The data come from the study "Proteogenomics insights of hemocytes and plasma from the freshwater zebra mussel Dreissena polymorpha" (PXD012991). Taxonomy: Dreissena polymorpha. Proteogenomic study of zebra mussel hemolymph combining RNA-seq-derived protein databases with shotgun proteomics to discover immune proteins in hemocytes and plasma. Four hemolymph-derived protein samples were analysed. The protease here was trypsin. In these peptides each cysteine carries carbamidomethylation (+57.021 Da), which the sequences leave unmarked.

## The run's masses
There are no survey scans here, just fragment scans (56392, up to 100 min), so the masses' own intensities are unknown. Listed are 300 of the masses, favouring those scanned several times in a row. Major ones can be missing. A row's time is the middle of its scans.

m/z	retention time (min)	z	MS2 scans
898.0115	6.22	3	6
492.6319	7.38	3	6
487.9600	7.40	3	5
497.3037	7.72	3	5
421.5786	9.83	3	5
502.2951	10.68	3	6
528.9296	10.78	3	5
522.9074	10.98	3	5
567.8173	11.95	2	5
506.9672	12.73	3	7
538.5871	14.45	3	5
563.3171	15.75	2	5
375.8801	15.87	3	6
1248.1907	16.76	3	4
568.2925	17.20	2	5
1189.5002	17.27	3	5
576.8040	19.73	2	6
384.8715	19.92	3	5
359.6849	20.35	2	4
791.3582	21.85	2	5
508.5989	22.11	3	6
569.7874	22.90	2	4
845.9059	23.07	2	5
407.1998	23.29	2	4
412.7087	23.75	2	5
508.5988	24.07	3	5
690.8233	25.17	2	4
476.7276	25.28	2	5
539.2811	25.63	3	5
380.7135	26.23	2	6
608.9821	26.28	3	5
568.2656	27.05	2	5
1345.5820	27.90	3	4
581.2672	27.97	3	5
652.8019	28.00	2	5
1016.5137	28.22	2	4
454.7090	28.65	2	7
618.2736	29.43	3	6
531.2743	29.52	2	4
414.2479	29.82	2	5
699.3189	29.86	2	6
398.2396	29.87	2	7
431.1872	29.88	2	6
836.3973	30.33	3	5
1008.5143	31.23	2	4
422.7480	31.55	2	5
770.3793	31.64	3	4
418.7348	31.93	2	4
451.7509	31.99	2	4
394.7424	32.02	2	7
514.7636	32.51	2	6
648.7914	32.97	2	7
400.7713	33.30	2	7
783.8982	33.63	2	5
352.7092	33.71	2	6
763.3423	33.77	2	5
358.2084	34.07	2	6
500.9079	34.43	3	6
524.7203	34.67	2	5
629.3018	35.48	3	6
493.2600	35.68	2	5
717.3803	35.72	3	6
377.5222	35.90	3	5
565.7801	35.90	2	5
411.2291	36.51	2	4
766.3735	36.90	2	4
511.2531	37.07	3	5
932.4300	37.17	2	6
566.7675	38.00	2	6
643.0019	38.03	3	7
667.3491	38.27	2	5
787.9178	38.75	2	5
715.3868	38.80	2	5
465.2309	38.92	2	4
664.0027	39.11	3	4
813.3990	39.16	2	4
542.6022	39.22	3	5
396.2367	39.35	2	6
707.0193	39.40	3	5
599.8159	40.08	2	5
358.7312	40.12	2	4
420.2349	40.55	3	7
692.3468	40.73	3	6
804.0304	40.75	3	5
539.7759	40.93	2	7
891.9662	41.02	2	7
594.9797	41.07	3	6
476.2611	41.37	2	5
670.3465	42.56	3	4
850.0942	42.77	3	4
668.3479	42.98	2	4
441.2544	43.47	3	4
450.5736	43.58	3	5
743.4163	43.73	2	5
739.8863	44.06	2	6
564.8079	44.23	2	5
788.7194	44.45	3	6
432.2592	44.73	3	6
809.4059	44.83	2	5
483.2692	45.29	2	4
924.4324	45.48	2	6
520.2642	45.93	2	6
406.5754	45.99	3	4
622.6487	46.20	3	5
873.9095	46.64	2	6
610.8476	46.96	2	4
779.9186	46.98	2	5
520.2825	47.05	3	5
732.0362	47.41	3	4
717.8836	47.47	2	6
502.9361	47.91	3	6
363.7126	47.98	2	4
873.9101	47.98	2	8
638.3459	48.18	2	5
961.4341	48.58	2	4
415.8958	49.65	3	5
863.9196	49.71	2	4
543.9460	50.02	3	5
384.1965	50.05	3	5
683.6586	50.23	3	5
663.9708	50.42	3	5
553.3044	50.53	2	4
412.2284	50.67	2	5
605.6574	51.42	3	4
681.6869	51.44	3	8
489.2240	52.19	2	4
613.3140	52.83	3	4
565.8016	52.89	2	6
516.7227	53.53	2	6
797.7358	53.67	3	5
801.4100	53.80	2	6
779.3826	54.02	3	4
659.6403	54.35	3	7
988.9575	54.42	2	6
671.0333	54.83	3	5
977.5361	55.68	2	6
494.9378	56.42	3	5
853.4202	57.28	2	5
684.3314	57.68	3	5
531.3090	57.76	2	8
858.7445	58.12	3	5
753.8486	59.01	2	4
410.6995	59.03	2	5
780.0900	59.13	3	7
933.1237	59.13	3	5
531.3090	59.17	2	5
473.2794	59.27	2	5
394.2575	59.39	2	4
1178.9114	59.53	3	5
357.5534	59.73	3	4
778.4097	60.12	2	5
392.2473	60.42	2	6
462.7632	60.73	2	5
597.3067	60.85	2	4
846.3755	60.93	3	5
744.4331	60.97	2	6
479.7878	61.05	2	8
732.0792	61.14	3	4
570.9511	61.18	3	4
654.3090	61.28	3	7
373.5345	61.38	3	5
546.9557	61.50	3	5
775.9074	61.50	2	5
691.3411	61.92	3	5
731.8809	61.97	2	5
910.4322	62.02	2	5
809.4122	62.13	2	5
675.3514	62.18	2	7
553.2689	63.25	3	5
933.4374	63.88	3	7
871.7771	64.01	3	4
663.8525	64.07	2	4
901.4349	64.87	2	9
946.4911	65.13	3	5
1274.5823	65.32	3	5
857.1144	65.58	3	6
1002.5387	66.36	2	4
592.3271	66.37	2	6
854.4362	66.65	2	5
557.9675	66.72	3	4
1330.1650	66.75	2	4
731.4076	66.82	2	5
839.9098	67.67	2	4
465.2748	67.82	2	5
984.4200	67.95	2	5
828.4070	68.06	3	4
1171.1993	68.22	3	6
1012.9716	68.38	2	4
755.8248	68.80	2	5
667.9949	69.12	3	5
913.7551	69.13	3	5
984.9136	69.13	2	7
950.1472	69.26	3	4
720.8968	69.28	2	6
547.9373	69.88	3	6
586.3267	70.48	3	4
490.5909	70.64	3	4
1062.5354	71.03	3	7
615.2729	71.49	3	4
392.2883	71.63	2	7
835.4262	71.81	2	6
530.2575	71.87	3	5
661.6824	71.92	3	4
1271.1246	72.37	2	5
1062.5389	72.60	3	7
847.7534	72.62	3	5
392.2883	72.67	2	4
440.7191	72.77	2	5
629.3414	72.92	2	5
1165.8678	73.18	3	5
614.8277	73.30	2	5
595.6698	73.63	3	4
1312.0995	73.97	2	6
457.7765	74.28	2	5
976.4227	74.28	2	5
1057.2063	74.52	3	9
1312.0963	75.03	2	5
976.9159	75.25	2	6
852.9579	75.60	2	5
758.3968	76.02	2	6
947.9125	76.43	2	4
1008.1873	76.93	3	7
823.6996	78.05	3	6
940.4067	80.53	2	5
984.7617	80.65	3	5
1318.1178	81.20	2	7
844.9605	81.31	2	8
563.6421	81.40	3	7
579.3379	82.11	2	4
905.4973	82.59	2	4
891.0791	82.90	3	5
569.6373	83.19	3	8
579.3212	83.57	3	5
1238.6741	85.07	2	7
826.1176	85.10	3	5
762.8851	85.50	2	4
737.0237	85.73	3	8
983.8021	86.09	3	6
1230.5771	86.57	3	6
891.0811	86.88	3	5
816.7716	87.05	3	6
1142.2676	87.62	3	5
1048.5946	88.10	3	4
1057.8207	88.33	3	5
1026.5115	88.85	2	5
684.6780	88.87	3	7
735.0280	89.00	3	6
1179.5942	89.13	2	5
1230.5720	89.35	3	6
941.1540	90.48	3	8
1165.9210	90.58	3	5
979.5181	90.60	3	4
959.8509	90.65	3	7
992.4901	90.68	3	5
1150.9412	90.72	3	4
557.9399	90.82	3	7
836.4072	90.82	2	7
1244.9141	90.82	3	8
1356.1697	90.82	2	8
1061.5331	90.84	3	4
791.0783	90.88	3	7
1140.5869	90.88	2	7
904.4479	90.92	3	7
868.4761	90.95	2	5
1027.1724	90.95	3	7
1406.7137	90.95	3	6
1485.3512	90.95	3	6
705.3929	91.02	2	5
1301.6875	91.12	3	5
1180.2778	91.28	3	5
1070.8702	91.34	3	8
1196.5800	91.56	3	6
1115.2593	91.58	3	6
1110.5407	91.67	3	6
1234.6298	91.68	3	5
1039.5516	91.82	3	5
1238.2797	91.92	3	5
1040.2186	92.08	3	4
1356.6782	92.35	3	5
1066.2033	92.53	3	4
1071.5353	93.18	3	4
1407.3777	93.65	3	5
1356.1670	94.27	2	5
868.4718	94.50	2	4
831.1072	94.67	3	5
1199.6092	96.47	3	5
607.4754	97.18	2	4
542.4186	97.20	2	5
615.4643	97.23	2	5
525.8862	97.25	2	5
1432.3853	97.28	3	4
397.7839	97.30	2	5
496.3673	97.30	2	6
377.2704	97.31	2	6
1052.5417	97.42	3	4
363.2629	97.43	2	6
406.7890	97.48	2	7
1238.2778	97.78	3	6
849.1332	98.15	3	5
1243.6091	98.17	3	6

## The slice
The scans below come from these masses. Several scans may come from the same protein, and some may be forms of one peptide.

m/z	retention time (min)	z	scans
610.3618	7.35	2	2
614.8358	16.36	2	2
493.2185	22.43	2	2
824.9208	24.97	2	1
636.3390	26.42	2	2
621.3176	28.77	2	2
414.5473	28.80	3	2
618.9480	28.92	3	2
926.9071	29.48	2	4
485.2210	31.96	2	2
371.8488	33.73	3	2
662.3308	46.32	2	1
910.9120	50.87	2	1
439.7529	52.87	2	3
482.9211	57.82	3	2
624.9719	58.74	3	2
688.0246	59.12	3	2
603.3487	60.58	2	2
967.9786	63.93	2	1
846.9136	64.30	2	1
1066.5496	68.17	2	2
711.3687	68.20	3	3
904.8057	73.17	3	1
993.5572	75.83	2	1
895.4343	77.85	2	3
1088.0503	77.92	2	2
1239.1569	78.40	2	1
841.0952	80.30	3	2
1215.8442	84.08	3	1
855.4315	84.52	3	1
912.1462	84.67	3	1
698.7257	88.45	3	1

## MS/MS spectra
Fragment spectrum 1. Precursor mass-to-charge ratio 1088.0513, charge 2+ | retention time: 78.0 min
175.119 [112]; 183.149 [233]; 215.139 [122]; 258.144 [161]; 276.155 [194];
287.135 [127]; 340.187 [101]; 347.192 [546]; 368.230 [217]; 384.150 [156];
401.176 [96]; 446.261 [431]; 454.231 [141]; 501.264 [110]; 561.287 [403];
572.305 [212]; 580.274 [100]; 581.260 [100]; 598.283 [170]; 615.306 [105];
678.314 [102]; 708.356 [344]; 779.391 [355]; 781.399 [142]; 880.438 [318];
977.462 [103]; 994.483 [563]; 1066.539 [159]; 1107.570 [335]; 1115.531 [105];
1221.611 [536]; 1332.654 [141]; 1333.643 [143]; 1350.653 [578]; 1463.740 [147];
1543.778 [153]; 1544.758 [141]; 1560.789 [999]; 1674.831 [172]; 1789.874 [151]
First choice: LTK(+43.01)DNPIENLNTAFDVAEK
Confidence in the match: probable, 90%
Runners-up: -
Source protein: F-actin cross-linking protein (DPMN_090261, A0A9D4KXE1)
What each peak is:
y2: 276.155
y3: 347.192
y4: 446.261
y5: 561.287
y6: 708.356
y7: 779.391
y8: 880.438
y9: 994.483
y10: 1107.570
y11: 1221.611
y12: 1350.653
y13: 1463.740
y14: 1560.789
y15: 1674.831
y16: 1789.874
b2: 215.139
b4: 501.264
b5: 615.306
y2-H2O: 258.144
y9-NH3: 977.462
y12-H2O: 1332.654
b3-H2O: 368.230
b5-NH3: 598.283
int K(+43.01)D: 287.135
int PIE: 340.187
int K(+43.01)DN: 401.176
int NPIE: 454.231

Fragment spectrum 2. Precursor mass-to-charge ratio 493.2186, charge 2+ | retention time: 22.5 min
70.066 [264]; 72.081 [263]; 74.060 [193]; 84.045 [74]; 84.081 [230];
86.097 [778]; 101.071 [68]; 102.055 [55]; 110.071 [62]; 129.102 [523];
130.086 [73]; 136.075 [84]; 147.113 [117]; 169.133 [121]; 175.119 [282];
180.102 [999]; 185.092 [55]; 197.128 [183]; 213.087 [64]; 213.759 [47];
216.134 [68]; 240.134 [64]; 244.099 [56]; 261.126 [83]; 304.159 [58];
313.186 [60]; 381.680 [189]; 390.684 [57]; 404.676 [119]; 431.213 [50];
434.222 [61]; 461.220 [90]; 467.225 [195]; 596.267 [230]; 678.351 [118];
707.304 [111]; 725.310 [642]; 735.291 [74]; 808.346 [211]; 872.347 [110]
First choice: LM(+15.99)EEYER
Confidence in the match: confident, 99%
Runners-up: -
Source protein: F-actin cross-linking protein (DPMN_090261, A0A9D4KXE1)
What each peak is:
y1: 175.119
y2: 304.159
y3: 467.225
y4: 596.267
y5: 725.310
y6: 872.347
b2: 261.126
y5-H2O: 707.304
y6-CH4SO: 808.346
b2-CH4SO: 197.128
precursor-CH4SO^2+: 461.220
E-H2O immonium: 84.045
L/I immonium: 86.097
E immonium: 102.055
Y immonium: 136.075

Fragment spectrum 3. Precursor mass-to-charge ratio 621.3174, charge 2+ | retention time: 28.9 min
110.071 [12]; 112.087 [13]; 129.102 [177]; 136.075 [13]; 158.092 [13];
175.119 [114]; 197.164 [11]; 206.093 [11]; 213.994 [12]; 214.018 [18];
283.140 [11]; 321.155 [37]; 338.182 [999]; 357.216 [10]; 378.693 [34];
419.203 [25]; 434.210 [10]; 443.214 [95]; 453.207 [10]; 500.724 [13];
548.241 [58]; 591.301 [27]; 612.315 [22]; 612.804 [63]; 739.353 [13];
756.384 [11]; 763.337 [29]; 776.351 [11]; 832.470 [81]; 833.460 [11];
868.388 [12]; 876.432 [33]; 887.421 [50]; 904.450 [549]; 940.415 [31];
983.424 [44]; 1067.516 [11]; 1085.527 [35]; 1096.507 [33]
First choice: KLDEFRDYR
Confidence in the match: confident, 99%
Runners-up: -
Source protein: F-actin cross-linking protein (DPMN_090261, A0A9D4KXE1)
What each peak is:
y1: 175.119
y2: 338.182
y3: 453.207
y5: 756.384
y5^2+: 378.693
y6^2+: 443.214
y7^2+: 500.724
b3: 357.216
b7: 904.450
b8: 1067.516
y1-NH3: 158.092
y2-NH3: 321.155
y4-H2O: 591.301
y5-NH3: 739.353
y6-NH3: 868.388
y6-H2O^2+: 434.210
y7-NH3: 983.424
y8-NH3: 1096.507
b7-NH3: 887.421
precursor-H2O^2+: 612.315
precursor-NH3^2+: 612.804
int FRD: 419.203
R-NH3 immonium: 112.087
Y immonium: 136.075

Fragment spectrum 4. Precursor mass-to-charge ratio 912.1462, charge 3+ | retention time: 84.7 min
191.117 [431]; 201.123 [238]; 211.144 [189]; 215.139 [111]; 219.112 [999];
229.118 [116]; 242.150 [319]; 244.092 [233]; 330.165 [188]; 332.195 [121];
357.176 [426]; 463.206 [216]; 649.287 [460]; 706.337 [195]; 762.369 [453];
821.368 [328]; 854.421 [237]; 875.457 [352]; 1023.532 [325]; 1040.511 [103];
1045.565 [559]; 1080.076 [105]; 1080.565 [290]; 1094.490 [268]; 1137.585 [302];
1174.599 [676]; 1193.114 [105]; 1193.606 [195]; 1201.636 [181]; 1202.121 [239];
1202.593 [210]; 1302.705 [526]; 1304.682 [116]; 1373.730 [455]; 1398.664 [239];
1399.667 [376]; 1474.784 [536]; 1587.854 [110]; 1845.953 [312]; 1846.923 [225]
First choice: FAIQDITVEELTAKEGLLLWCQR isolated at M+1
Confidence in the match: probable, 90%
Runners-up: FAIQ(+0.98)DITVEELTAKEGLLLWCQR [unlikely, 10%]
Source protein: F-actin cross-linking protein (DPMN_090261, A0A9D4KXE1)
What each peak is (first sequence):
y3: 463.206
y4: 649.287
y5: 762.369
y6: 875.457
y8: 1045.565
y9: 1174.599
y10: 1302.705
y11: 1373.730
y12: 1474.784
y13: 1587.854
y15: 1845.953
y17^2+: 1023.532
y18^2+: 1080.076
y19^2+: 1137.585
y20^2+: 1201.636
b2: 219.112
b3: 332.195
y20-NH3^2+: 1193.114
a2: 191.117
int TV: 201.123
int IT: 215.139
int DI: 229.118
int IQ: 242.150
int QD: 244.092
int DIT: 330.165
int IQD: 357.176
y20-NH3^2+ isotope: 1193.606

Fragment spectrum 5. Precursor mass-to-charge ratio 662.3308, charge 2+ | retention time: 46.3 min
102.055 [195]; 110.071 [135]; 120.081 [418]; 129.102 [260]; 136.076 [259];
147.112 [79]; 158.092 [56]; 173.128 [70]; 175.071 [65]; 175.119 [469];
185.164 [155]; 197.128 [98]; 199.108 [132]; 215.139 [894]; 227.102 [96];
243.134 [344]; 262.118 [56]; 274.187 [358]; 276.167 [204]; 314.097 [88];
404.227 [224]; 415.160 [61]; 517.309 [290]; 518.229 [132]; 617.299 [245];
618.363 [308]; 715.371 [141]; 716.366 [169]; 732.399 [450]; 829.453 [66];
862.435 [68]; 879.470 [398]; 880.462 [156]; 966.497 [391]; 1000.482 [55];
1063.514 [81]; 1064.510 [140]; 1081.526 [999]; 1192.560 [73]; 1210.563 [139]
First choice: LEN(+0.98)SFNTLQTR
Confidence in the match: confident, 99%
Runners-up: -
Source protein: F-actin cross-linking protein (DPMN_090261, A0A9D4KXE1)
What each peak is:
y1: 175.119
y2: 276.167
y3: 404.227
y4: 517.309
y5: 618.363
y6: 732.399
y7: 879.470
y8: 966.497
y9: 1081.526
y10: 1210.563
b2: 243.134
y1-NH3: 158.092
y6-NH3: 715.371
y7-NH3: 862.435
y9-H2O: 1063.514
y9-NH3: 1064.510
y10-H2O: 1192.560
a2: 215.139
int FN: 262.118
E immonium: 102.055
F immonium: 120.081

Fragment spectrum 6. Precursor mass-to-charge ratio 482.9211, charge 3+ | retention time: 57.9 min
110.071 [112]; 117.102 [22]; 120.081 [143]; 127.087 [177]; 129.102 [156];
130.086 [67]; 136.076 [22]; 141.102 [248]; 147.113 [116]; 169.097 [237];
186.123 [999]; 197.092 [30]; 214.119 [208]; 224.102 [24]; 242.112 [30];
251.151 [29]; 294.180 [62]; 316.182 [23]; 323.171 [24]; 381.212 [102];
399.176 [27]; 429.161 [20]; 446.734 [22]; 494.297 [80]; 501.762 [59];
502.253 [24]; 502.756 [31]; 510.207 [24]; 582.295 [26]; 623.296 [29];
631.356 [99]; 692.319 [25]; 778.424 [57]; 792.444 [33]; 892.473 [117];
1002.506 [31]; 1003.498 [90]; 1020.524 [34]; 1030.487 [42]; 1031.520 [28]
First choice: NVNVQNFHLSFK
Confidence in the match: confident, 99%
Runners-up: -
Source protein: F-actin cross-linking protein (DPMN_090261, A0A9D4KXE1)
What each peak is:
y1: 147.113
y2: 294.180
y3: 381.212
y4: 494.297
y5: 631.356
y5^2+: 316.182
y6: 778.424
y7: 892.473
y7^2+: 446.734
y8: 1020.524
b2: 214.119
y1-H2O: 129.102
y1-NH3: 130.086
y8-H2O: 1002.506
y8-NH3: 1003.498
y8-H2O^2+: 501.762
y8-NH3^2+: 502.253
b2-NH3: 197.092
a2: 186.123
int HL: 251.151
int NFH: 399.176
H immonium: 110.071
F immonium: 120.081

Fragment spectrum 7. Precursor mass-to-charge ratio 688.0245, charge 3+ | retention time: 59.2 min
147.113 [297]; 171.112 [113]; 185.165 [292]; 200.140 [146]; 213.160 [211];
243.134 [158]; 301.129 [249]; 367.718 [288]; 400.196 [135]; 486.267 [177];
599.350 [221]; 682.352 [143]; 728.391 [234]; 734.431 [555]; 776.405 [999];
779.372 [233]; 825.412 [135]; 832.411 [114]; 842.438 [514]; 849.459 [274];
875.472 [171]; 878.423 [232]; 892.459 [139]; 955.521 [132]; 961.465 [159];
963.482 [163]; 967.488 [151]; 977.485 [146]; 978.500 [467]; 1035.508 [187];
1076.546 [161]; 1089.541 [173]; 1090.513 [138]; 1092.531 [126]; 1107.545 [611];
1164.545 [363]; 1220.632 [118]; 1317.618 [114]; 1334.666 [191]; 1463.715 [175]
First choice: KAGTQIENIEEDFRNGLK
Confidence in the match: confident, 99%
Runners-up: -
Source protein: F-actin cross-linking protein (DPMN_090261, A0A9D4KXE1)
What each peak is:
y1: 147.113
y6: 734.431
y6^2+: 367.718
y7: 849.459
y8: 978.500
y9: 1107.545
y10: 1220.632
y11: 1334.666
y12: 1463.715
y17^2+: 967.488
b2: 200.140
b5: 486.267
b6: 599.350
b7: 728.391
b8: 842.438
b9: 955.521
y9-H2O: 1089.541
y9-NH3: 1090.513
b8-NH3: 825.412
precursor-NH3^3+: 682.352
int GL: 171.112
int IE: 243.134

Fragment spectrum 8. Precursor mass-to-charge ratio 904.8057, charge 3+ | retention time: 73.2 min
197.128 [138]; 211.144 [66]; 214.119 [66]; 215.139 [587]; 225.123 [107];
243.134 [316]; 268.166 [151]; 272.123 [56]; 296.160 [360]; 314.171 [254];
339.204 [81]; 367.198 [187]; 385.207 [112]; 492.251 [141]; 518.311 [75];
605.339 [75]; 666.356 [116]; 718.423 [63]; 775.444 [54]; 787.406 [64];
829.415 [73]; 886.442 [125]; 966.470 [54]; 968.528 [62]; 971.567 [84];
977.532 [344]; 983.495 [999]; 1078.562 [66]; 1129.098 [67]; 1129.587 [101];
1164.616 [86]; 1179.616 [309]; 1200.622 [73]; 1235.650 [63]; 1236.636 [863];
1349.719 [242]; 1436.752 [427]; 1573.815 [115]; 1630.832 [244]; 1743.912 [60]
First choice: ELAAATSDPLLGHSIGPVPGYGATVYR
Confidence in the match: confident, 99%
Runners-up: -
Source protein: RRM domain-containing protein (DPMN_181883, A0A9D4DEH4)
What each peak is:
y6: 666.356
y7: 829.415
y8: 886.442
y9: 983.495
y9^2+: 492.251
y11: 1179.616
y12: 1236.636
y13: 1349.719
y14: 1436.752
y15: 1573.815
y15^2+: 787.406
y17: 1743.912
y19^2+: 977.532
y21^2+: 1078.562
y25^2+: 1235.650
b2: 243.134
b3: 314.171
b4: 385.207
b17: 1630.832
y9-NH3: 966.470
y19-H2O^2+: 968.528
b2-H2O: 225.123
b3-H2O: 296.160
b4-H2O: 367.198
b24-H2O^2+: 1129.587
a2: 215.139
int PV: 197.128
int PL: 211.144
int AAA: 214.119
int IGP: 268.166
int PLLGH: 518.311
int PLLGHS: 605.339

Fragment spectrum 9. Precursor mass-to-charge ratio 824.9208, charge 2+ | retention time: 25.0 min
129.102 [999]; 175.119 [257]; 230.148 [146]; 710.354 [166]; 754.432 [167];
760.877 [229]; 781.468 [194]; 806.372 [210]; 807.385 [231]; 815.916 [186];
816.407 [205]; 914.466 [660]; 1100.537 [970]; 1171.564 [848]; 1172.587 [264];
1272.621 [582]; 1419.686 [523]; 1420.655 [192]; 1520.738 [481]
First choice: KTFTAWCNSHLRK
Confidence in the match: confident, 99%
Runners-up: -
Source protein: F-actin cross-linking protein (DPMN_090261, A0A9D4KXE1)
What each peak is:
y6: 754.432
y7: 914.466
y8: 1100.537
y9: 1171.564
y10: 1272.621
y11: 1419.686
y11^2+: 710.354
y12: 1520.738
y12^2+: 760.877
b2: 230.148
y1-H2O: 129.102
precursor-H2O^2+: 815.916
precursor-NH3^2+: 816.407

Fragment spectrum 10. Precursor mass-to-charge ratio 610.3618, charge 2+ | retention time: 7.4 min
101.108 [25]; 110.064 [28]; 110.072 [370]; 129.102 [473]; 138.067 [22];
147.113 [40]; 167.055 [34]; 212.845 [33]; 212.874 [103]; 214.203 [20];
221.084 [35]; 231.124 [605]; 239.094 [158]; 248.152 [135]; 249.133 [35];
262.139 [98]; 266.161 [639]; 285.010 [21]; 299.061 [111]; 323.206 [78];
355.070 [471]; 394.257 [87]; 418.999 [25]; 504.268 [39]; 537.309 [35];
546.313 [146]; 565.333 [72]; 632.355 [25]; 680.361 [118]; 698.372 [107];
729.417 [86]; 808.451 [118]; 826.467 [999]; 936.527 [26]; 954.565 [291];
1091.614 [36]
First choice: KHKPPKLEDK
Confidence in the match: confident, 99%
Runners-up: -
Source protein: F-actin cross-linking protein (DPMN_090261, A0A9D4KXE1)
What each peak is:
y1: 147.113
y2: 262.139
y4: 504.268
y5: 632.355
y6: 729.417
y7: 826.467
y8: 954.565
y9: 1091.614
y9^2+: 546.313
b2: 266.161
b3: 394.257
b9^2+: 537.309
y1-H2O: 129.102
y7-H2O: 808.451
b2-H2O: 248.152
b2-NH3: 249.133
a1: 101.108
int KPP: 323.206
int PPKLE: 565.333
int PPKLED: 680.361
H immonium: 110.072

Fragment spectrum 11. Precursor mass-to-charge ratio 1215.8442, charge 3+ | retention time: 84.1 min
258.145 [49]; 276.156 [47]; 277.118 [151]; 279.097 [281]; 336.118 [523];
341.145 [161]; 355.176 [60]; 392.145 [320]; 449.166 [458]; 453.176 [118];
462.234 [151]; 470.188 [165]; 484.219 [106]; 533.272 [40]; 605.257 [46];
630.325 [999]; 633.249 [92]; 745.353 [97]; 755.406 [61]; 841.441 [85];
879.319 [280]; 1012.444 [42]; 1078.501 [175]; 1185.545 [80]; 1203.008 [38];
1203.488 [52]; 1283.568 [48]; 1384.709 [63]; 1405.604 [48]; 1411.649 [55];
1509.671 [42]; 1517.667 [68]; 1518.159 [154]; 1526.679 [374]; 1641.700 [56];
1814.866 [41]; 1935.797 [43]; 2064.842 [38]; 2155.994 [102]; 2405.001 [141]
First choice: (+42.01)-AYDGYPQDEYMDPEDEWDREQLLDPAWEK
Confidence in the match: probable, 90%
Runners-up: -
Source protein: F-actin cross-linking protein (DPMN_090261, A0A9D4KXE1)
What each peak is:
y2: 276.156
y3: 462.234
y4: 533.272
y5: 630.325
y6: 745.353
y11: 1384.709
y14: 1814.866
y17: 2155.994
y17^2+: 1078.501
y24^2+: 1517.667
b2: 277.118
b3: 392.145
b4: 449.166
y2-H2O: 258.145
int YD: 279.097
int YDG: 336.118
int PQD: 341.145
int PAW: 355.176
int PQDE: 470.188
int PAWE: 484.219
int PQDEY: 633.249
y24^2+ isotope: 1518.159

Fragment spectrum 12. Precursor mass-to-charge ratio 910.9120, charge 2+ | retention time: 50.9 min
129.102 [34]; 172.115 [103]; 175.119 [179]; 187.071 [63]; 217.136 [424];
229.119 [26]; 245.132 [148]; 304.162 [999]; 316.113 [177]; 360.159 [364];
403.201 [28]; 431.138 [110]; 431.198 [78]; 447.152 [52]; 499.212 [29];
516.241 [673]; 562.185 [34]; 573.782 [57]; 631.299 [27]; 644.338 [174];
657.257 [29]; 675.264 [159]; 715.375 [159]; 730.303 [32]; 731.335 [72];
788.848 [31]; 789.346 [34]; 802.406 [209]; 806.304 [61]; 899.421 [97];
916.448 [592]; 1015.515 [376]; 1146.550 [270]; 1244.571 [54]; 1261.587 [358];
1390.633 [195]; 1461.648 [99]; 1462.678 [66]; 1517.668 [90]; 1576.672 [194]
First choice: MLDAEDMVNSAKPDER
Confidence in the match: confident, 99%
Runners-up: -
Source protein: F-actin cross-linking protein (DPMN_090261, A0A9D4KXE1)
What each peak is:
y1: 175.119
y2: 304.162
y4: 516.241
y5: 644.338
y6: 715.375
y7: 802.406
y8: 916.448
y9: 1015.515
y10: 1146.550
y10^2+: 573.782
y11: 1261.587
y11^2+: 631.299
y12: 1390.633
y13: 1461.648
y13^2+: 731.335
y14: 1576.672
y14^2+: 788.848
b2: 245.132
b3: 360.159
b4: 431.198
b6: 675.264
b7: 806.304
b14: 1517.668
y4-NH3: 499.212
y8-NH3: 899.421
y11-NH3: 1244.571
b6-H2O: 657.257
a2: 217.136
a4: 403.201
int DA: 187.071
int LD: 229.119
int DAE: 316.113
int DAED: 431.138
int AEDM: 447.152
y14^2+ isotope: 789.346

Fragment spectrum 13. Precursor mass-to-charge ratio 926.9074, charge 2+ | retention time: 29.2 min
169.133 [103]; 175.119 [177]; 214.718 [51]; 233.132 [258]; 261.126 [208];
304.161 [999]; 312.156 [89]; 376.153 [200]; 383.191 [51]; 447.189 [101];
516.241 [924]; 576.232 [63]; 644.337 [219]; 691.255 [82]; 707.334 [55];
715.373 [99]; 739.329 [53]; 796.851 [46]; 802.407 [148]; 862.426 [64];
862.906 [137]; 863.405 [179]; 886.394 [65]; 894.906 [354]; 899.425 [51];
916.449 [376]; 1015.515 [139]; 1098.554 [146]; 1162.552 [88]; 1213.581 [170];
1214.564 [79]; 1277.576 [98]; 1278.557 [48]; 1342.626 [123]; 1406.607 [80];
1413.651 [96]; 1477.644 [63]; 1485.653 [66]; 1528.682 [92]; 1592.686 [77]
Against scan 12, this peptide measures about 31.99 Da heavier. The peaks in common include scan 12's y1, y2, y4, y5, y6, y7, y8 and y9.
First choice: M(+15.99)LDAEDM(+15.99)VNSAKPDER
Confidence in the match: confident, 99%
Runners-up: -
Source protein: F-actin cross-linking protein (DPMN_090261, A0A9D4KXE1)
What each peak is:
y1: 175.119
y2: 304.161
y4: 516.241
y5: 644.337
y6: 715.373
y7: 802.407
y8: 916.449
y9: 1015.515
y10: 1162.552
y11: 1277.576
y12: 1406.607
y13: 1477.644
y13^2+: 739.329
y14: 1592.686
y14^2+: 796.851
b2: 261.126
b3: 376.153
b4: 447.189
b5: 576.232
b6: 691.255
y8-NH3: 899.425
y10-CH4SO: 1098.554
y11-CH4SO: 1213.581
y12-CH4SO: 1342.626
y13-CH4SO: 1413.651
y13-CH4SO^2+: 707.334
y14-CH4SO: 1528.682
b3-CH4SO: 312.156
b4-CH4SO: 383.191
b14-CH4SO: 1485.653
a2: 233.132
precursor-CH4SO^2+: 894.906

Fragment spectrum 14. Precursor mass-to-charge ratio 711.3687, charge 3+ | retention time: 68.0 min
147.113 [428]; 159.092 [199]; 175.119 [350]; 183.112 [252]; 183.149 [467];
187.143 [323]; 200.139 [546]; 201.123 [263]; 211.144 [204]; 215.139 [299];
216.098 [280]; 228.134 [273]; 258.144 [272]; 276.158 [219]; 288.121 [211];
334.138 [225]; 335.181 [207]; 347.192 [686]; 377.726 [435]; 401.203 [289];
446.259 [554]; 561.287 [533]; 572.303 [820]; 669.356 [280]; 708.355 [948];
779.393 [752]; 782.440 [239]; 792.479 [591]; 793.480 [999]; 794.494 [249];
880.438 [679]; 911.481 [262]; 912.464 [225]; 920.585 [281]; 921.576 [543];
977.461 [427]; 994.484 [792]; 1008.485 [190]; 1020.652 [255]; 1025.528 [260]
Against scan 1, the neutral mass is about 43.00 Da lighter. Shared peaks include that scan's y2, y3, y4, y5, y6, y7, y8 and y9. Shifted by that mass: that scan's b5 to 572.303.
First choice: LTKDNPIENLNTAFDVAEK
Confidence in the match: confident, 99%
Runners-up: -
Source protein: F-actin cross-linking protein (DPMN_090261, A0A9D4KXE1)
What each peak is:
y1: 147.113
y2: 276.158
y3: 347.192
y4: 446.259
y5: 561.287
y6: 708.355
y7: 779.393
y8: 880.438
y9: 994.484
b2: 215.139
b5: 572.303
b6: 669.356
b6^2+: 335.181
b7: 782.440
b8: 911.481
b9: 1025.528
y2-H2O: 258.144
y9-NH3: 977.461
a2: 187.143
int PI-CO: 183.149
int NL-CO: 200.139
int PI: 211.144
int NT: 216.098
int NL: 228.134
int AFD: 334.138

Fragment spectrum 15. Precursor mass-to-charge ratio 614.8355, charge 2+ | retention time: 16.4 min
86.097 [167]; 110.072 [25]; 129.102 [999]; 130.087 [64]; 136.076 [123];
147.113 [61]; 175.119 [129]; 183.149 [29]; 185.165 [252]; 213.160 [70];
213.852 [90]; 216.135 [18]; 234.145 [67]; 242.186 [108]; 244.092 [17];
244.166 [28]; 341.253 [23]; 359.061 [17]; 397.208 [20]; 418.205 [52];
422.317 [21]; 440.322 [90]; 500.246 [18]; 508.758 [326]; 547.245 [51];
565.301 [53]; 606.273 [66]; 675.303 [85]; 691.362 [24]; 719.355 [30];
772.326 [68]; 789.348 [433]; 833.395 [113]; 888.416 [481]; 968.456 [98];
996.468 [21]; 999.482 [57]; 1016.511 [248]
First choice: VLKVNQENER
Confidence in the match: confident, 99%
Runners-up: -
Source protein: F-actin cross-linking protein (DPMN_090261, A0A9D4KXE1)
What each peak is:
y1: 175.119
y3: 418.205
y4: 547.245
y5: 675.303
y6: 789.348
y7: 888.416
y8: 1016.511
y8^2+: 508.758
y9^2+: 565.301
b2: 213.160
b3: 341.253
b4: 440.322
y6-NH3: 772.326
y8-NH3: 999.482
y8-NH3^2+: 500.246
b4-H2O: 422.317
a2: 185.165
int LK: 242.186
int EN: 244.092
L/I immonium: 86.097

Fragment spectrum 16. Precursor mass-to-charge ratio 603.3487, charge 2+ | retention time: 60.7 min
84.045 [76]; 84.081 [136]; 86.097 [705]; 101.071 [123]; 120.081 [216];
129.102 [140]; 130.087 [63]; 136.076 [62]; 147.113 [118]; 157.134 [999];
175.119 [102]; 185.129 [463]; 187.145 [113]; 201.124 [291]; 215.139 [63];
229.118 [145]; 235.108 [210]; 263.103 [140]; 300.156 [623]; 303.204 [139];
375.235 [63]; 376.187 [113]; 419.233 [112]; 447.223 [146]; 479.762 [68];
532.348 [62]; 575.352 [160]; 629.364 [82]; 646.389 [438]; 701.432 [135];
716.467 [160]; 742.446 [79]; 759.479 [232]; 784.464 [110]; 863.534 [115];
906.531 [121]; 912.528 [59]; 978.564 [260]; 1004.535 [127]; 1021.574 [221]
First choice: ALDFIATK(+43.01)GVK
Confidence in the match: probable, 90%
Runners-up: -
Source protein: F-actin cross-linking protein (DPMN_090261, A0A9D4KXE1)
What each peak is:
y1: 147.113
y3: 303.204
y5: 575.352
y6: 646.389
y7: 759.479
y8: 906.531
y9: 1021.574
b2: 185.129
b3: 300.156
b4: 447.223
y1-H2O: 129.102
y1-NH3: 130.087
y6-NH3: 629.364
y7-NH3: 742.446
y9-NH3: 1004.535
a2: 157.134
int LD-CO: 201.124
int LD: 229.118
int DF-CO: 235.108
int DF: 263.103
int LDF: 376.187
K-NH3 immonium: 84.081
L/I immonium: 86.097
F immonium: 120.081

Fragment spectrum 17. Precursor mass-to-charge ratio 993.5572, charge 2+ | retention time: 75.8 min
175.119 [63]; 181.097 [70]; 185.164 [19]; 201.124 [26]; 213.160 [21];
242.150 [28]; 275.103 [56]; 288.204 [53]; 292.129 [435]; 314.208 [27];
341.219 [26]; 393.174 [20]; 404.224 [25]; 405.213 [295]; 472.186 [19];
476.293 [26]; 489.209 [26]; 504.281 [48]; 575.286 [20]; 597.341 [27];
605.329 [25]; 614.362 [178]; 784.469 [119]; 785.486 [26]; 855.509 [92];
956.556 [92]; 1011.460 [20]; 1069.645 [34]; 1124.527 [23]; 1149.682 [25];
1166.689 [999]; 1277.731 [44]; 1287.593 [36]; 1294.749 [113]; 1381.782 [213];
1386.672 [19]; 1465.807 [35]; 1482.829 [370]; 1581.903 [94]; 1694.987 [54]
First choice: YQLVTSQPLTAGLPLSAAR
Confidence in the match: confident, 99%
Runners-up: -
Source protein: RRM domain-containing protein (DPMN_181883, A0A9D4DEH4)
What each peak is:
y1: 175.119
y4: 404.224
y6: 614.362
y8: 784.469
y9: 855.509
y10: 956.556
y11: 1069.645
y12: 1166.689
y13: 1294.749
y14: 1381.782
y15: 1482.829
y16: 1581.903
y17: 1694.987
b2: 292.129
b3: 405.213
b4: 504.281
b5: 605.329
y6-NH3: 597.341
y13-NH3: 1277.731
y15-NH3: 1465.807
b2-NH3: 275.103
int LV-CO: 185.164
int VT: 201.124
int LV: 213.160
int QL: 242.150
int LVT: 314.208
int QLV: 341.219

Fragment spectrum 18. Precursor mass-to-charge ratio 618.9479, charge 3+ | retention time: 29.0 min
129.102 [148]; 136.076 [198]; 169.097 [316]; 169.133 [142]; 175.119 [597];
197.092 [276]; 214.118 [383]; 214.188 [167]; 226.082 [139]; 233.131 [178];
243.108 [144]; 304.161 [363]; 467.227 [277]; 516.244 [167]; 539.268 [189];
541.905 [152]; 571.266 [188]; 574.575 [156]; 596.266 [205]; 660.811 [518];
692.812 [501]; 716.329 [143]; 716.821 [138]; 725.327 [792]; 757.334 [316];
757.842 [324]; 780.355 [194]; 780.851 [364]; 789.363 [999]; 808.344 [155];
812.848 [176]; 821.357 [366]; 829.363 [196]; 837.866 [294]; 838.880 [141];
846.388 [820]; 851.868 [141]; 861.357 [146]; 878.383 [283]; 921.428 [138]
Relative to scan 2, the neutral mass is about 869.40 Da heavier. Recurring here: scan 2's y1, y2, y3 and y4.
First choice: VNQENERLM(+15.99)EEYER
Confidence in the match: confident, 99%
Runners-up: -
Source protein: F-actin cross-linking protein (DPMN_090261, A0A9D4KXE1)
What each peak is:
y1: 175.119
y2: 304.161
y3: 467.227
y4: 596.266
y8^2+: 571.266
y10^2+: 692.812
y11^2+: 757.334
y12^2+: 821.357
y13^2+: 878.383
b2: 214.118
y6-CH4SO: 808.344
y7-CH4SO: 921.428
y8-CH4SO^2+: 539.268
y10-CH4SO^2+: 660.811
y12-CH4SO^2+: 789.363
y12-NH3^2+: 812.848
y13-CH4SO^2+: 846.388
b2-NH3: 197.092
Y immonium: 136.076
y11^2+ isotope: 757.842

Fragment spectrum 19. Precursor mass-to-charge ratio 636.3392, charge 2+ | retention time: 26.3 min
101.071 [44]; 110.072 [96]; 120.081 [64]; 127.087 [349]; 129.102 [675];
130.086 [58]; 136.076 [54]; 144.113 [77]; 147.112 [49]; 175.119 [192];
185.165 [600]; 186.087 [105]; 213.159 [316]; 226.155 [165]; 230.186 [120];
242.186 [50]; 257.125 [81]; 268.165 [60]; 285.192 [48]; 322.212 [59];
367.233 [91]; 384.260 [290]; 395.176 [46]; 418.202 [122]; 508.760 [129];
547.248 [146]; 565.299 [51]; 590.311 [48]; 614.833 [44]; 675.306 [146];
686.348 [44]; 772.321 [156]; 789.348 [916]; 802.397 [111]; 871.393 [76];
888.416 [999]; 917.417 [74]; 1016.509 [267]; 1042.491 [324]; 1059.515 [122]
Compared with scan 15, the neutral mass is about 43.01 Da heavier. The peaks in common include scan 15's b2, y1, y3, y4, y5, y6 and y7. Moved by the same mass: scan 15's b3 to 384.260, y8 to 1059.515.
First choice: VLK(+43.01)VNQENER
Confidence in the match: likely, 70%
Runners-up: (+43.01)-VLKVNQENER [unlikely, 20%]
Source protein: F-actin cross-linking protein (DPMN_090261, A0A9D4KXE1)
What each peak is (first sequence):
y1: 175.119
y3: 418.202
y4: 547.248
y5: 675.306
y6: 789.348
y6^2+: 395.176
y7: 888.416
y8: 1059.515
b2: 213.159
b3: 384.260
y6-NH3: 772.321
y7-NH3: 871.393
y8-NH3: 1042.491
b3-NH3: 367.233
a2: 185.165
int LK(+43.01): 285.192
Q immonium: 101.071

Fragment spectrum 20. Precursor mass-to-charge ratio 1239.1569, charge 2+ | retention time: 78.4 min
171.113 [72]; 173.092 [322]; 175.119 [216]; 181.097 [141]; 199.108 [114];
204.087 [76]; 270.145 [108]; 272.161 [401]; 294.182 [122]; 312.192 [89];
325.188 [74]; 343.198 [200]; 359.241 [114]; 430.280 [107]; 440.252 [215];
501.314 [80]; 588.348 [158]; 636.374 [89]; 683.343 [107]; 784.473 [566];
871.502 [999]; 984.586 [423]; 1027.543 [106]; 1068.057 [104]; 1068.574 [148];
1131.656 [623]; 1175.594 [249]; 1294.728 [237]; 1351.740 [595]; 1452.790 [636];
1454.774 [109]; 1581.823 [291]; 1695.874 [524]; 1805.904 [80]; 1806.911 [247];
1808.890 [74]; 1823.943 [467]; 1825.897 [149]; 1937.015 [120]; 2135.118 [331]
First choice: TAVAPTIQNETGYFISPVSAAALR
Confidence in the match: confident, 99%
Runners-up: -
Source protein: RRM domain-containing protein (DPMN_181883, A0A9D4DEH4)
What each peak is:
y1: 175.119
y3: 359.241
y4: 430.280
y5: 501.314
y6: 588.348
y8: 784.473
y9: 871.502
y10: 984.586
y11: 1131.656
y12: 1294.728
y13: 1351.740
y14: 1452.790
y15: 1581.823
y16: 1695.874
y17: 1823.943
y18: 1937.015
y20: 2135.118
y20^2+: 1068.057
b2: 173.092
b3: 272.161
b4: 343.198
b5: 440.252
y17-NH3: 1806.911
b4-H2O: 325.188
b7-H2O: 636.374
int AV: 171.113
int PT-H2O: 181.097
int PT: 199.108
int APT: 270.145
int PTI-H2O: 294.182
int PTI: 312.192

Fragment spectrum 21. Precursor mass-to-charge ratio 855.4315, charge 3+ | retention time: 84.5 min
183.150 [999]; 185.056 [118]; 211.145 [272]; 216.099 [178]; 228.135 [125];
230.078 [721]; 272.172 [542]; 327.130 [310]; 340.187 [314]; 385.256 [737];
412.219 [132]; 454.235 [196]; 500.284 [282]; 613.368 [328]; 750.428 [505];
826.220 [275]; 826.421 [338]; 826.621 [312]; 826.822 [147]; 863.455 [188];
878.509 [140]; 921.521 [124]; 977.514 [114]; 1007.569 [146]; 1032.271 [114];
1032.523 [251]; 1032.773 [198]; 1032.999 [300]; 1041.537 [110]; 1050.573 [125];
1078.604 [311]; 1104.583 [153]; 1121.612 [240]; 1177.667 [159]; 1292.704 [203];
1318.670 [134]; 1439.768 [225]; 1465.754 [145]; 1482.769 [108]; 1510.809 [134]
First choice: not identified

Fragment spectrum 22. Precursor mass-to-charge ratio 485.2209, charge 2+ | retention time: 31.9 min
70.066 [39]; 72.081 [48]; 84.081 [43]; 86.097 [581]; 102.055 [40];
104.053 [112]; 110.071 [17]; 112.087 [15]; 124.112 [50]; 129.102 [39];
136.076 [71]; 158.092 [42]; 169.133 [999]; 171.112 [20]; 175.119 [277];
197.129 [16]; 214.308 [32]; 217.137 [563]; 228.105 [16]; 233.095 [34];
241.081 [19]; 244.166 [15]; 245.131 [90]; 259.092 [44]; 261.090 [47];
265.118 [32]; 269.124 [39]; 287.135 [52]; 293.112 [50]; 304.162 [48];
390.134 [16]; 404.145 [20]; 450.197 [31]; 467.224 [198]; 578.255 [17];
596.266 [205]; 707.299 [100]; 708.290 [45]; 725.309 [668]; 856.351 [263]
Relative to scan 2, the neutral mass is about 16.00 Da lighter. Shared peaks include that scan's y1, y2, y3, y4 and y5. Moved by the same mass: that scan's b2 to 245.131, y6 to 856.351.
First choice: LMEEYER
Confidence in the match: confident, 99%
Runners-up: -
Source protein: F-actin cross-linking protein (DPMN_090261, A0A9D4KXE1)
What each peak is:
y1: 175.119
y2: 304.162
y3: 467.224
y4: 596.266
y5: 725.309
y6: 856.351
b2: 245.131
y1-NH3: 158.092
y2-NH3: 287.135
y3-NH3: 450.197
y4-H2O: 578.255
y5-H2O: 707.299
a2: 217.137
int ME-CO: 233.095
int EE-H2O: 241.081
int EE: 259.092
int ME: 261.090
int EY-CO: 265.118
int EY: 293.112
int MEE: 390.134
L/I immonium: 86.097
E immonium: 102.055
M immonium: 104.053
R-NH3 immonium: 112.087
Y immonium: 136.076

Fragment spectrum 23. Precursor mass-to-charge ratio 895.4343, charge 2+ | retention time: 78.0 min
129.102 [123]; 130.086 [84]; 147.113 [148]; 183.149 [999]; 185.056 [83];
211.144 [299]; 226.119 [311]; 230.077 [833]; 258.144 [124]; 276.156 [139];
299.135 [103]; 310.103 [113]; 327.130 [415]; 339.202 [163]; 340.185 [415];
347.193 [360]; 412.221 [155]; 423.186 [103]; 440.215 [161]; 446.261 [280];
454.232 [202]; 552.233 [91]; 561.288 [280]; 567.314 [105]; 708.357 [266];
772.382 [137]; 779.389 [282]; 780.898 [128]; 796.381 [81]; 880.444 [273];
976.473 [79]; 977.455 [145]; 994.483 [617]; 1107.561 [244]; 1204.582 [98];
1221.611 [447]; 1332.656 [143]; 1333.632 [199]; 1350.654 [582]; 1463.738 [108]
Relative to scan 14, this peptide measures about 342.23 Da lighter. Recurring here: scan 14's y2, y3, y4, y5, y6, y7, y8 and y9. Moved by the same mass: that scan's b5 to 230.077 (b2 here), b6 to 327.130 (b3 here), b7 to 440.215 (b4 here).
First choice: DNPIENLNTAFDVAEK
Confidence in the match: confident, 99%
Runners-up: -
Source protein: F-actin cross-linking protein (DPMN_090261, A0A9D4KXE1)
What each peak is:
y1: 147.113
y2: 276.156
y3: 347.193
y4: 446.261
y5: 561.288
y6: 708.357
y7: 779.389
y8: 880.444
y9: 994.483
y10: 1107.561
y11: 1221.611
y12: 1350.654
y13: 1463.738
y14^2+: 780.898
b2: 230.077
b3: 327.130
b4: 440.215
b7: 796.381
y1-H2O: 129.102
y1-NH3: 130.086
y2-H2O: 258.144
y9-H2O: 976.473
y9-NH3: 977.455
y11-NH3: 1204.582
y12-NH3: 1333.632
y14-NH3^2+: 772.382
b3-NH3: 310.103
b4-NH3: 423.186
b5-NH3: 552.233
a3: 299.135
a4: 412.221
int PI-CO: 183.149
int PI: 211.144
int PIE: 340.185
int NPIE: 454.232
int PIENL: 567.314

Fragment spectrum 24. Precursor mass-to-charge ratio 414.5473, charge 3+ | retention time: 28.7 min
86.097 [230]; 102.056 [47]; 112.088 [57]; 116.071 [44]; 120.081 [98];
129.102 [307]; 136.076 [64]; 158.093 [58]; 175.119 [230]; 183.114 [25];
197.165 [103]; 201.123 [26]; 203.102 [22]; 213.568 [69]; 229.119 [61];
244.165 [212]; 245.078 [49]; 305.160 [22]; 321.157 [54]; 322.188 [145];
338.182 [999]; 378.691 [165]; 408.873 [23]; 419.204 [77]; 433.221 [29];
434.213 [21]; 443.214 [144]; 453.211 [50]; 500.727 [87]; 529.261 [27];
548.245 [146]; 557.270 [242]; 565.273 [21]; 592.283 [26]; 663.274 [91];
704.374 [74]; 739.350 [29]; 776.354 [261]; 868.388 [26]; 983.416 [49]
The same neutral mass as scan 3, in a different charge state and at about the same time. The peaks in common include that scan's y1, y2, y3, y5^2+, y6^2+ and y7^2+.
First choice: KLDEFRDYR
Confidence in the match: confident, 99%
Runners-up: -
Source protein: F-actin cross-linking protein (DPMN_090261, A0A9D4KXE1)
What each peak is:
y1: 175.119
y2: 338.182
y3: 453.211
y4^2+: 305.160
y5^2+: 378.691
y6^2+: 443.214
y7^2+: 500.727
y8^2+: 557.270
y1-NH3: 158.093
y2-NH3: 321.157
y4-NH3: 592.283
y5-NH3: 739.350
y6-NH3: 868.388
y6-H2O^2+: 434.213
y7-NH3: 983.416
precursor-NH3^3+: 408.873
int LD-CO: 201.123
int LD: 229.119
int DE: 245.078
int FRD: 419.204
int EFR: 433.221
int DEFR: 548.245
L/I immonium: 86.097
E immonium: 102.056
R-NH3 immonium: 112.088
F immonium: 120.081
Y immonium: 136.076

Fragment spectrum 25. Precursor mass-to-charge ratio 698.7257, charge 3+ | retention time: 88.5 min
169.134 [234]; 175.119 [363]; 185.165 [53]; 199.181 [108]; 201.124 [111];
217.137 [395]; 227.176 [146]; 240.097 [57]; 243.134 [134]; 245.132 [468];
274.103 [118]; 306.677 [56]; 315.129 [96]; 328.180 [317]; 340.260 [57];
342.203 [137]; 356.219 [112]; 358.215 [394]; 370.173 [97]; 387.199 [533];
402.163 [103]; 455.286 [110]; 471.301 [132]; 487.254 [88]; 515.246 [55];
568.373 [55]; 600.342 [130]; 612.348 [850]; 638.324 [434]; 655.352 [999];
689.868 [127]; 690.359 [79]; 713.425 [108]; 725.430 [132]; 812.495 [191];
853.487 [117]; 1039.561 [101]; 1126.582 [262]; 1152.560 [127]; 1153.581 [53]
First choice: unidentified

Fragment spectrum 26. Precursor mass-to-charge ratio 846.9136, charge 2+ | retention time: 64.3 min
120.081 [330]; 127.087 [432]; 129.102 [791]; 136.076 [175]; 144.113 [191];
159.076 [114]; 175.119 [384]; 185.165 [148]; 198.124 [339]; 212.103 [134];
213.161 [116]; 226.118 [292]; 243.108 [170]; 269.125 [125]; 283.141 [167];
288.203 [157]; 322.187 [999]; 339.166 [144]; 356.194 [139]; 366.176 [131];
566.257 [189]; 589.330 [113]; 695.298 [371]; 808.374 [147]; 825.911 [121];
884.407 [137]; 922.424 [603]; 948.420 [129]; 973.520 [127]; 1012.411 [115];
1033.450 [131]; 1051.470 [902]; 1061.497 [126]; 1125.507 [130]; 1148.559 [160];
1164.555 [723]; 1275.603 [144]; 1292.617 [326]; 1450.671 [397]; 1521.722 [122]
First choice: (+43.01)-KAGTQIENIEEDFR
Confidence in the match: possible, 45%
Runners-up: K(+43.01)AGTQIENIEEDFR [possible, 45%]
Source protein: F-actin cross-linking protein (DPMN_090261, A0A9D4KXE1)
What each peak is (first sequence):
y1: 175.119
y2: 322.187
y4: 566.257
y5: 695.298
y6: 808.374
y7: 922.424
y8: 1051.470
y9: 1164.555
y10: 1292.617
y12: 1450.671
y13: 1521.722
y8-H2O: 1033.450
b2-NH3: 226.118
b3-NH3: 283.141
a1: 144.113
int GT: 159.076
F immonium: 120.081

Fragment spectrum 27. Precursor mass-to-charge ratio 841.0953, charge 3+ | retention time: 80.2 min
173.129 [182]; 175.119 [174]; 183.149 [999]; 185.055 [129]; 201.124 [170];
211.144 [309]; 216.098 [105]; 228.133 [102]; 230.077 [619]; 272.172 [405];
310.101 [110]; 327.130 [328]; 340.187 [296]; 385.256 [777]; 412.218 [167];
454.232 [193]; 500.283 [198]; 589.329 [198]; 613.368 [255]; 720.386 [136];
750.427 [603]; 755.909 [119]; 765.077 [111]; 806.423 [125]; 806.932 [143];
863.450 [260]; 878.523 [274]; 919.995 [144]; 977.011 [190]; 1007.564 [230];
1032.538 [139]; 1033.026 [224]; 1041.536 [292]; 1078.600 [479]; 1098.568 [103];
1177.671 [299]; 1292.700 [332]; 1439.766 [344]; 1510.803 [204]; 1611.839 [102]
Against scan 23, the neutral mass is about 731.41 Da heavier. Recurring here: scan 23's b2 and b3. Moved by the same mass: scan 23's y1 to 878.523 (y7 here), y2 to 1007.564 (y8 here), y3 to 1078.600 (y9 here), y4 to 1177.671 (y10 here), y5 to 1292.700 (y11 here).
First choice: DNPIENLNTAFDVAEKHLDIPR
Confidence in the match: confident, 99%
Runners-up: -
Source protein: F-actin cross-linking protein (DPMN_090261, A0A9D4KXE1)
What each peak is:
y1: 175.119
y2: 272.172
y3: 385.256
y4: 500.283
y5: 613.368
y6: 750.427
y7: 878.523
y8: 1007.564
y9: 1078.600
y10: 1177.671
y11: 1292.700
y12: 1439.766
y12^2+: 720.386
y13: 1510.803
y13^2+: 755.909
y14: 1611.839
y14^2+: 806.423
y15^2+: 863.450
y16^2+: 919.995
y17^2+: 977.011
y18^2+: 1041.536
b2: 230.077
b3: 327.130
y18-H2O^2+: 1032.538
y18-NH3^2+: 1033.026
b3-NH3: 310.101
int PI-CO: 183.149
int PI: 211.144
int NT: 216.098
int NL: 228.133
int PIE: 340.187
int NPIE: 454.232

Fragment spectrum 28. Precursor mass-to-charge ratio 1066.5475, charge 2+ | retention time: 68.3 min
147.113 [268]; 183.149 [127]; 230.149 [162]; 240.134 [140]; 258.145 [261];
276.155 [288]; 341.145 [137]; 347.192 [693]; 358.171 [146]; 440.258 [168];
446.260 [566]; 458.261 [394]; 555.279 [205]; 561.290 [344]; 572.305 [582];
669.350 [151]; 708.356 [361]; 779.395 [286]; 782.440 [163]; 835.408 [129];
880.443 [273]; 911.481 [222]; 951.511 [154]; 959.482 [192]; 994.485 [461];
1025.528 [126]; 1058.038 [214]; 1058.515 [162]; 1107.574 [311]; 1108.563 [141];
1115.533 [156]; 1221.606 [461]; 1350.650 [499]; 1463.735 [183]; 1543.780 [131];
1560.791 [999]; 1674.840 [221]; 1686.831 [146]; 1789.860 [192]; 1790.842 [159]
The same neutral mass as scan 14, at another charge and at about the same time. Shared peaks include that scan's y2, y3, y4, y5, y6, y7, y8 and y9.
First choice: LTKDNPIENLNTAFDVAEK
Confidence in the match: confident, 99%
Runners-up: -
Source protein: F-actin cross-linking protein (DPMN_090261, A0A9D4KXE1)
What each peak is:
y1: 147.113
y2: 276.155
y3: 347.192
y4: 446.260
y5: 561.290
y6: 708.356
y7: 779.395
y8: 880.443
y9: 994.485
y10: 1107.574
y11: 1221.606
y12: 1350.650
y13: 1463.735
y14: 1560.791
y15: 1674.840
y16: 1789.860
y17^2+: 959.482
b4: 458.261
b5: 572.305
b6: 669.350
b7: 782.440
b8: 911.481
b9: 1025.528
b15: 1686.831
y2-H2O: 258.145
b5-NH3: 555.279
b15-NH3^2+: 835.408
precursor-NH3^2+: 1058.038
int TK: 230.149
int KDN: 358.171

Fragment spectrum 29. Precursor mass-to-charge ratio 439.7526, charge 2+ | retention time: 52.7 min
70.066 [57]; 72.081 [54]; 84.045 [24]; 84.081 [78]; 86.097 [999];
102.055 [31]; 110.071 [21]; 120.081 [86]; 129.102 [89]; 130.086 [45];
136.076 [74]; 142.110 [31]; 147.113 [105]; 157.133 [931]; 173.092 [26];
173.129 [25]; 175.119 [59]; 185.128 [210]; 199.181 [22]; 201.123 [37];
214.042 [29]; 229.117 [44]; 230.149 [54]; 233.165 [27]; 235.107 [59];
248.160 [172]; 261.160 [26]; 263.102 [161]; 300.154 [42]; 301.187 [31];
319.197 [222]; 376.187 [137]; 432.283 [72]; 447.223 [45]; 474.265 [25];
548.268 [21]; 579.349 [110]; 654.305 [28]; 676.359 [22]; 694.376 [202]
Compared with scan 16, the neutral mass is about 327.19 Da lighter. The peaks in common include scan 16's b2, b3, b4 and y1. Shifted by that mass: scan 16's y5 to 248.160 (y2 here), y6 to 319.197 (y3 here), y7 to 432.283 (y4 here), y8 to 579.349 (y5 here), y9 to 694.376 (y6 here).
First choice: ALDFIATK
Confidence in the match: confident, 99%
Runners-up: -
Source protein: F-actin cross-linking protein (DPMN_090261, A0A9D4KXE1)
What each peak is:
y1: 147.113
y2: 248.160
y3: 319.197
y4: 432.283
y5: 579.349
y6: 694.376
b2: 185.128
b3: 300.154
b4: 447.223
y1-H2O: 129.102
y1-NH3: 130.086
y2-H2O: 230.149
y3-H2O: 301.187
y6-H2O: 676.359
a2: 157.133
int AT: 173.092
int LD-CO: 201.123
int LD: 229.117
int FI-CO: 233.165
int DF-CO: 235.107
int FI: 261.160
int DF: 263.102
int LDF: 376.187
K-NH3 immonium: 84.081
L/I immonium: 86.097
F immonium: 120.081

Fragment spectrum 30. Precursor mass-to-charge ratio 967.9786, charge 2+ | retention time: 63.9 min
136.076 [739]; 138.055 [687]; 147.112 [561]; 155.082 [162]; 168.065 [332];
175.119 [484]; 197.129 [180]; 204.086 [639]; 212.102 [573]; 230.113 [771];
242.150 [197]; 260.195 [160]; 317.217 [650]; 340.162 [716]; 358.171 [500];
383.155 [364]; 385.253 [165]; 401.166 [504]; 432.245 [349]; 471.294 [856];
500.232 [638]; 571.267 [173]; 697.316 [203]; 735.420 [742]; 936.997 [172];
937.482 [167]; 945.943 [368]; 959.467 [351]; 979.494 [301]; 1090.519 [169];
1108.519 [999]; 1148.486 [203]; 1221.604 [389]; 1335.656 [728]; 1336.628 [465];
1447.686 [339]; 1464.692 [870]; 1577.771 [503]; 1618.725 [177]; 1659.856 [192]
First choice: AGTQIENIEEDFRN(+0.98)GLK
Confidence in the match: confident, 99%
Runners-up: -
Source protein: F-actin cross-linking protein (DPMN_090261, A0A9D4KXE1)
What each peak is:
y1: 147.112
y2: 260.195
y3: 317.217
y4: 432.245
y6: 735.420
y8: 979.494
y9: 1108.519
y10: 1221.604
y11: 1335.656
y12: 1464.692
y13: 1577.771
b3: 230.113
b4: 358.171
b14: 1618.725
y9-H2O: 1090.519
y12-NH3: 1447.686
b3-H2O: 212.102
b4-H2O: 340.162
b7-NH3: 697.316
precursor-NH3^2+: 959.467
int QI: 242.150

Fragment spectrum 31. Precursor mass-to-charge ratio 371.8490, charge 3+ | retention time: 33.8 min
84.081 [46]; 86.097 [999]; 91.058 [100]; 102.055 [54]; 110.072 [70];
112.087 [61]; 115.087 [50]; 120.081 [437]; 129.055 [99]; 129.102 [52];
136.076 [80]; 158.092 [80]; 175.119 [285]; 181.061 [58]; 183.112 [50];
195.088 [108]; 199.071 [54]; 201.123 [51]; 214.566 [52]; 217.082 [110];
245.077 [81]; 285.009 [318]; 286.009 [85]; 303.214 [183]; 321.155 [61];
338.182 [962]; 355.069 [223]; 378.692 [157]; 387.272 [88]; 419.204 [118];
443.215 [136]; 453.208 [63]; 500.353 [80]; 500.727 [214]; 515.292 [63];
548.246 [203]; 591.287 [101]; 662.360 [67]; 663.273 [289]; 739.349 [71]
Against scan 24, this peptide measures about 128.09 Da lighter. Recurring here: scan 24's y1, y2, y3, y5^2+, y6^2+ and y7^2+.
First choice: LDEFRDYR
Confidence in the match: confident, 98%
Runners-up: -
Source protein: F-actin cross-linking protein (DPMN_090261, A0A9D4KXE1)
What each peak is:
y1: 175.119
y2: 338.182
y3: 453.208
y5^2+: 378.692
y6^2+: 443.215
y7^2+: 500.727
y1-NH3: 158.092
y2-NH3: 321.155
y5-NH3: 739.349
a2: 201.123
int DE-CO: 217.082
int DE: 245.077
int FRD: 419.204
int DEFR: 548.246
L/I immonium: 86.097
E immonium: 102.055
R-NH3 immonium: 112.087
F immonium: 120.081
Y immonium: 136.076

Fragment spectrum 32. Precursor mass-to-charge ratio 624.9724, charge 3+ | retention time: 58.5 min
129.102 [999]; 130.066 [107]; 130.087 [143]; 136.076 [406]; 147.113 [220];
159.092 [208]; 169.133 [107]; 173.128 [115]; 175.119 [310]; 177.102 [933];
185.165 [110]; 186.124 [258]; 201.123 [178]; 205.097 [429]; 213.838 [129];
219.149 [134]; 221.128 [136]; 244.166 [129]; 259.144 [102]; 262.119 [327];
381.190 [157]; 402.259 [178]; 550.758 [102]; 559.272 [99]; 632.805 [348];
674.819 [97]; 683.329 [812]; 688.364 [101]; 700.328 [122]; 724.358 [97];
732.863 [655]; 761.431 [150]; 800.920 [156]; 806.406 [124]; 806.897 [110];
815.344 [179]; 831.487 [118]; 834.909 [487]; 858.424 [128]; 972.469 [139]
First choice: GFGFVTFQNSAEADRAR
Confidence in the match: confident, 99%
Runners-up: -
Source protein: RRM domain-containing protein (DPMN_181883, A0A9D4DEH4)
What each peak is:
y1: 175.119
y3: 402.259
y4^2+: 259.144
y10^2+: 559.272
y11^2+: 632.805
y12^2+: 683.329
y13^2+: 732.863
y15^2+: 834.909
b2: 205.097
b3: 262.119
y10-NH3^2+: 550.758
y12-NH3^2+: 674.819
a2: 177.102
int VT-CO: 173.128
int VT: 201.123

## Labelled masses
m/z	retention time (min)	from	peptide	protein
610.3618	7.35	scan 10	KHKPPKLEDK	F-actin cross-linking protein (A0A9D4KXE1)
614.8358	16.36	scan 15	VLKVNQENER	F-actin cross-linking protein (A0A9D4KXE1)
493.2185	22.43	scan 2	LM(+15.99)EEYER	F-actin cross-linking protein (A0A9D4KXE1)
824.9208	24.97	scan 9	KTFTAWCNSHLRK	F-actin cross-linking protein (A0A9D4KXE1)
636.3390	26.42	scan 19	VLK(+43.01)VNQENER (site uncertain)	F-actin cross-linking protein (A0A9D4KXE1)
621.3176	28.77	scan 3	KLDEFRDYR	F-actin cross-linking protein (A0A9D4KXE1)
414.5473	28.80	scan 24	KLDEFRDYR	F-actin cross-linking protein (A0A9D4KXE1)
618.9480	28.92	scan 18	VNQENERLM(+15.99)EEYER	F-actin cross-linking protein (A0A9D4KXE1)
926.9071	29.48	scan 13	M(+15.99)LDAEDM(+15.99)VNSAKPDER	F-actin cross-linking protein (A0A9D4KXE1)
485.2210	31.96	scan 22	LMEEYER	F-actin cross-linking protein (A0A9D4KXE1)
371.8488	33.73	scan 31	LDEFRDYR	F-actin cross-linking protein (A0A9D4KXE1)
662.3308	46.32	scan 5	LEN(+0.98)SFNTLQTR	F-actin cross-linking protein (A0A9D4KXE1)
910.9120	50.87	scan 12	MLDAEDMVNSAKPDER	F-actin cross-linking protein (A0A9D4KXE1)
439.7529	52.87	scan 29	ALDFIATK	F-actin cross-linking protein (A0A9D4KXE1)
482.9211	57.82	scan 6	NVNVQNFHLSFK	F-actin cross-linking protein (A0A9D4KXE1)
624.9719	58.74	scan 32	GFGFVTFQNSAEADRAR	RRM domain-containing protein (A0A9D4DEH4)
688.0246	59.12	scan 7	KAGTQIENIEEDFRNGLK	F-actin cross-linking protein (A0A9D4KXE1)
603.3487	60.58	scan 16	ALDFIATK(+43.01)GVK	F-actin cross-linking protein (A0A9D4KXE1)
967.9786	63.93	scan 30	AGTQIENIEEDFRN(+0.98)GLK	F-actin cross-linking protein (A0A9D4KXE1)
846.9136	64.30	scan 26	(+43.01)-KAGTQIENIEEDFR (site uncertain)	F-actin cross-linking protein (A0A9D4KXE1)
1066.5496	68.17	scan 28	LTKDNPIENLNTAFDVAEK	F-actin cross-linking protein (A0A9D4KXE1)
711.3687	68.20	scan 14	LTKDNPIENLNTAFDVAEK	F-actin cross-linking protein (A0A9D4KXE1)
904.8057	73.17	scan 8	ELAAATSDPLLGHSIGPVPGYGATVYR	RRM domain-containing protein (A0A9D4DEH4)
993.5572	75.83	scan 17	YQLVTSQPLTAGLPLSAAR	RRM domain-containing protein (A0A9D4DEH4)
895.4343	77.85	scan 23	DNPIENLNTAFDVAEK	F-actin cross-linking protein (A0A9D4KXE1)
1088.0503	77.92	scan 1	LTK(+43.01)DNPIENLNTAFDVAEK	F-actin cross-linking protein (A0A9D4KXE1)
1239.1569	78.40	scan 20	TAVAPTIQNETGYFISPVSAAALR	RRM domain-containing protein (A0A9D4DEH4)
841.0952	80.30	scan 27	DNPIENLNTAFDVAEKHLDIPR	F-actin cross-linking protein (A0A9D4KXE1)
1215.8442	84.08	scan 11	(+42.01)-AYDGYPQDEYMDPEDEWDREQLLDPAWEK	F-actin cross-linking protein (A0A9D4KXE1)
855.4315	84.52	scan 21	unlabelled	-
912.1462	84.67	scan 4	FAIQDITVEELTAKEGLLLWCQR isolated at M+1	F-actin cross-linking protein (A0A9D4KXE1)
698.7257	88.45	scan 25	unlabelled	-

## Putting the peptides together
- Scans 1, 2, 3, 4, 5, 6, 7, 9, 10, 11, 12, 13, 14, 15, 16, 18, 19, 22, 23, 24, 26, 27, 28, 29, 30 and 31: 20 peptides of F-actin cross-linking protein (DPMN_090261, A0A9D4KXE1). These scans cover residues 2-30, 34-63, 95-105, 133-155, 162-173, 195-235, 264-280, 311-319, 321-330 and 333-343 of its 927 residues.
- Scans 8, 17, 20 and 32: 4 peptides of RRM domain-containing protein (DPMN_181883, A0A9D4DEH4). These scans cover residues 153-169, 196-219, 289-307 and 328-354 of its 363 residues.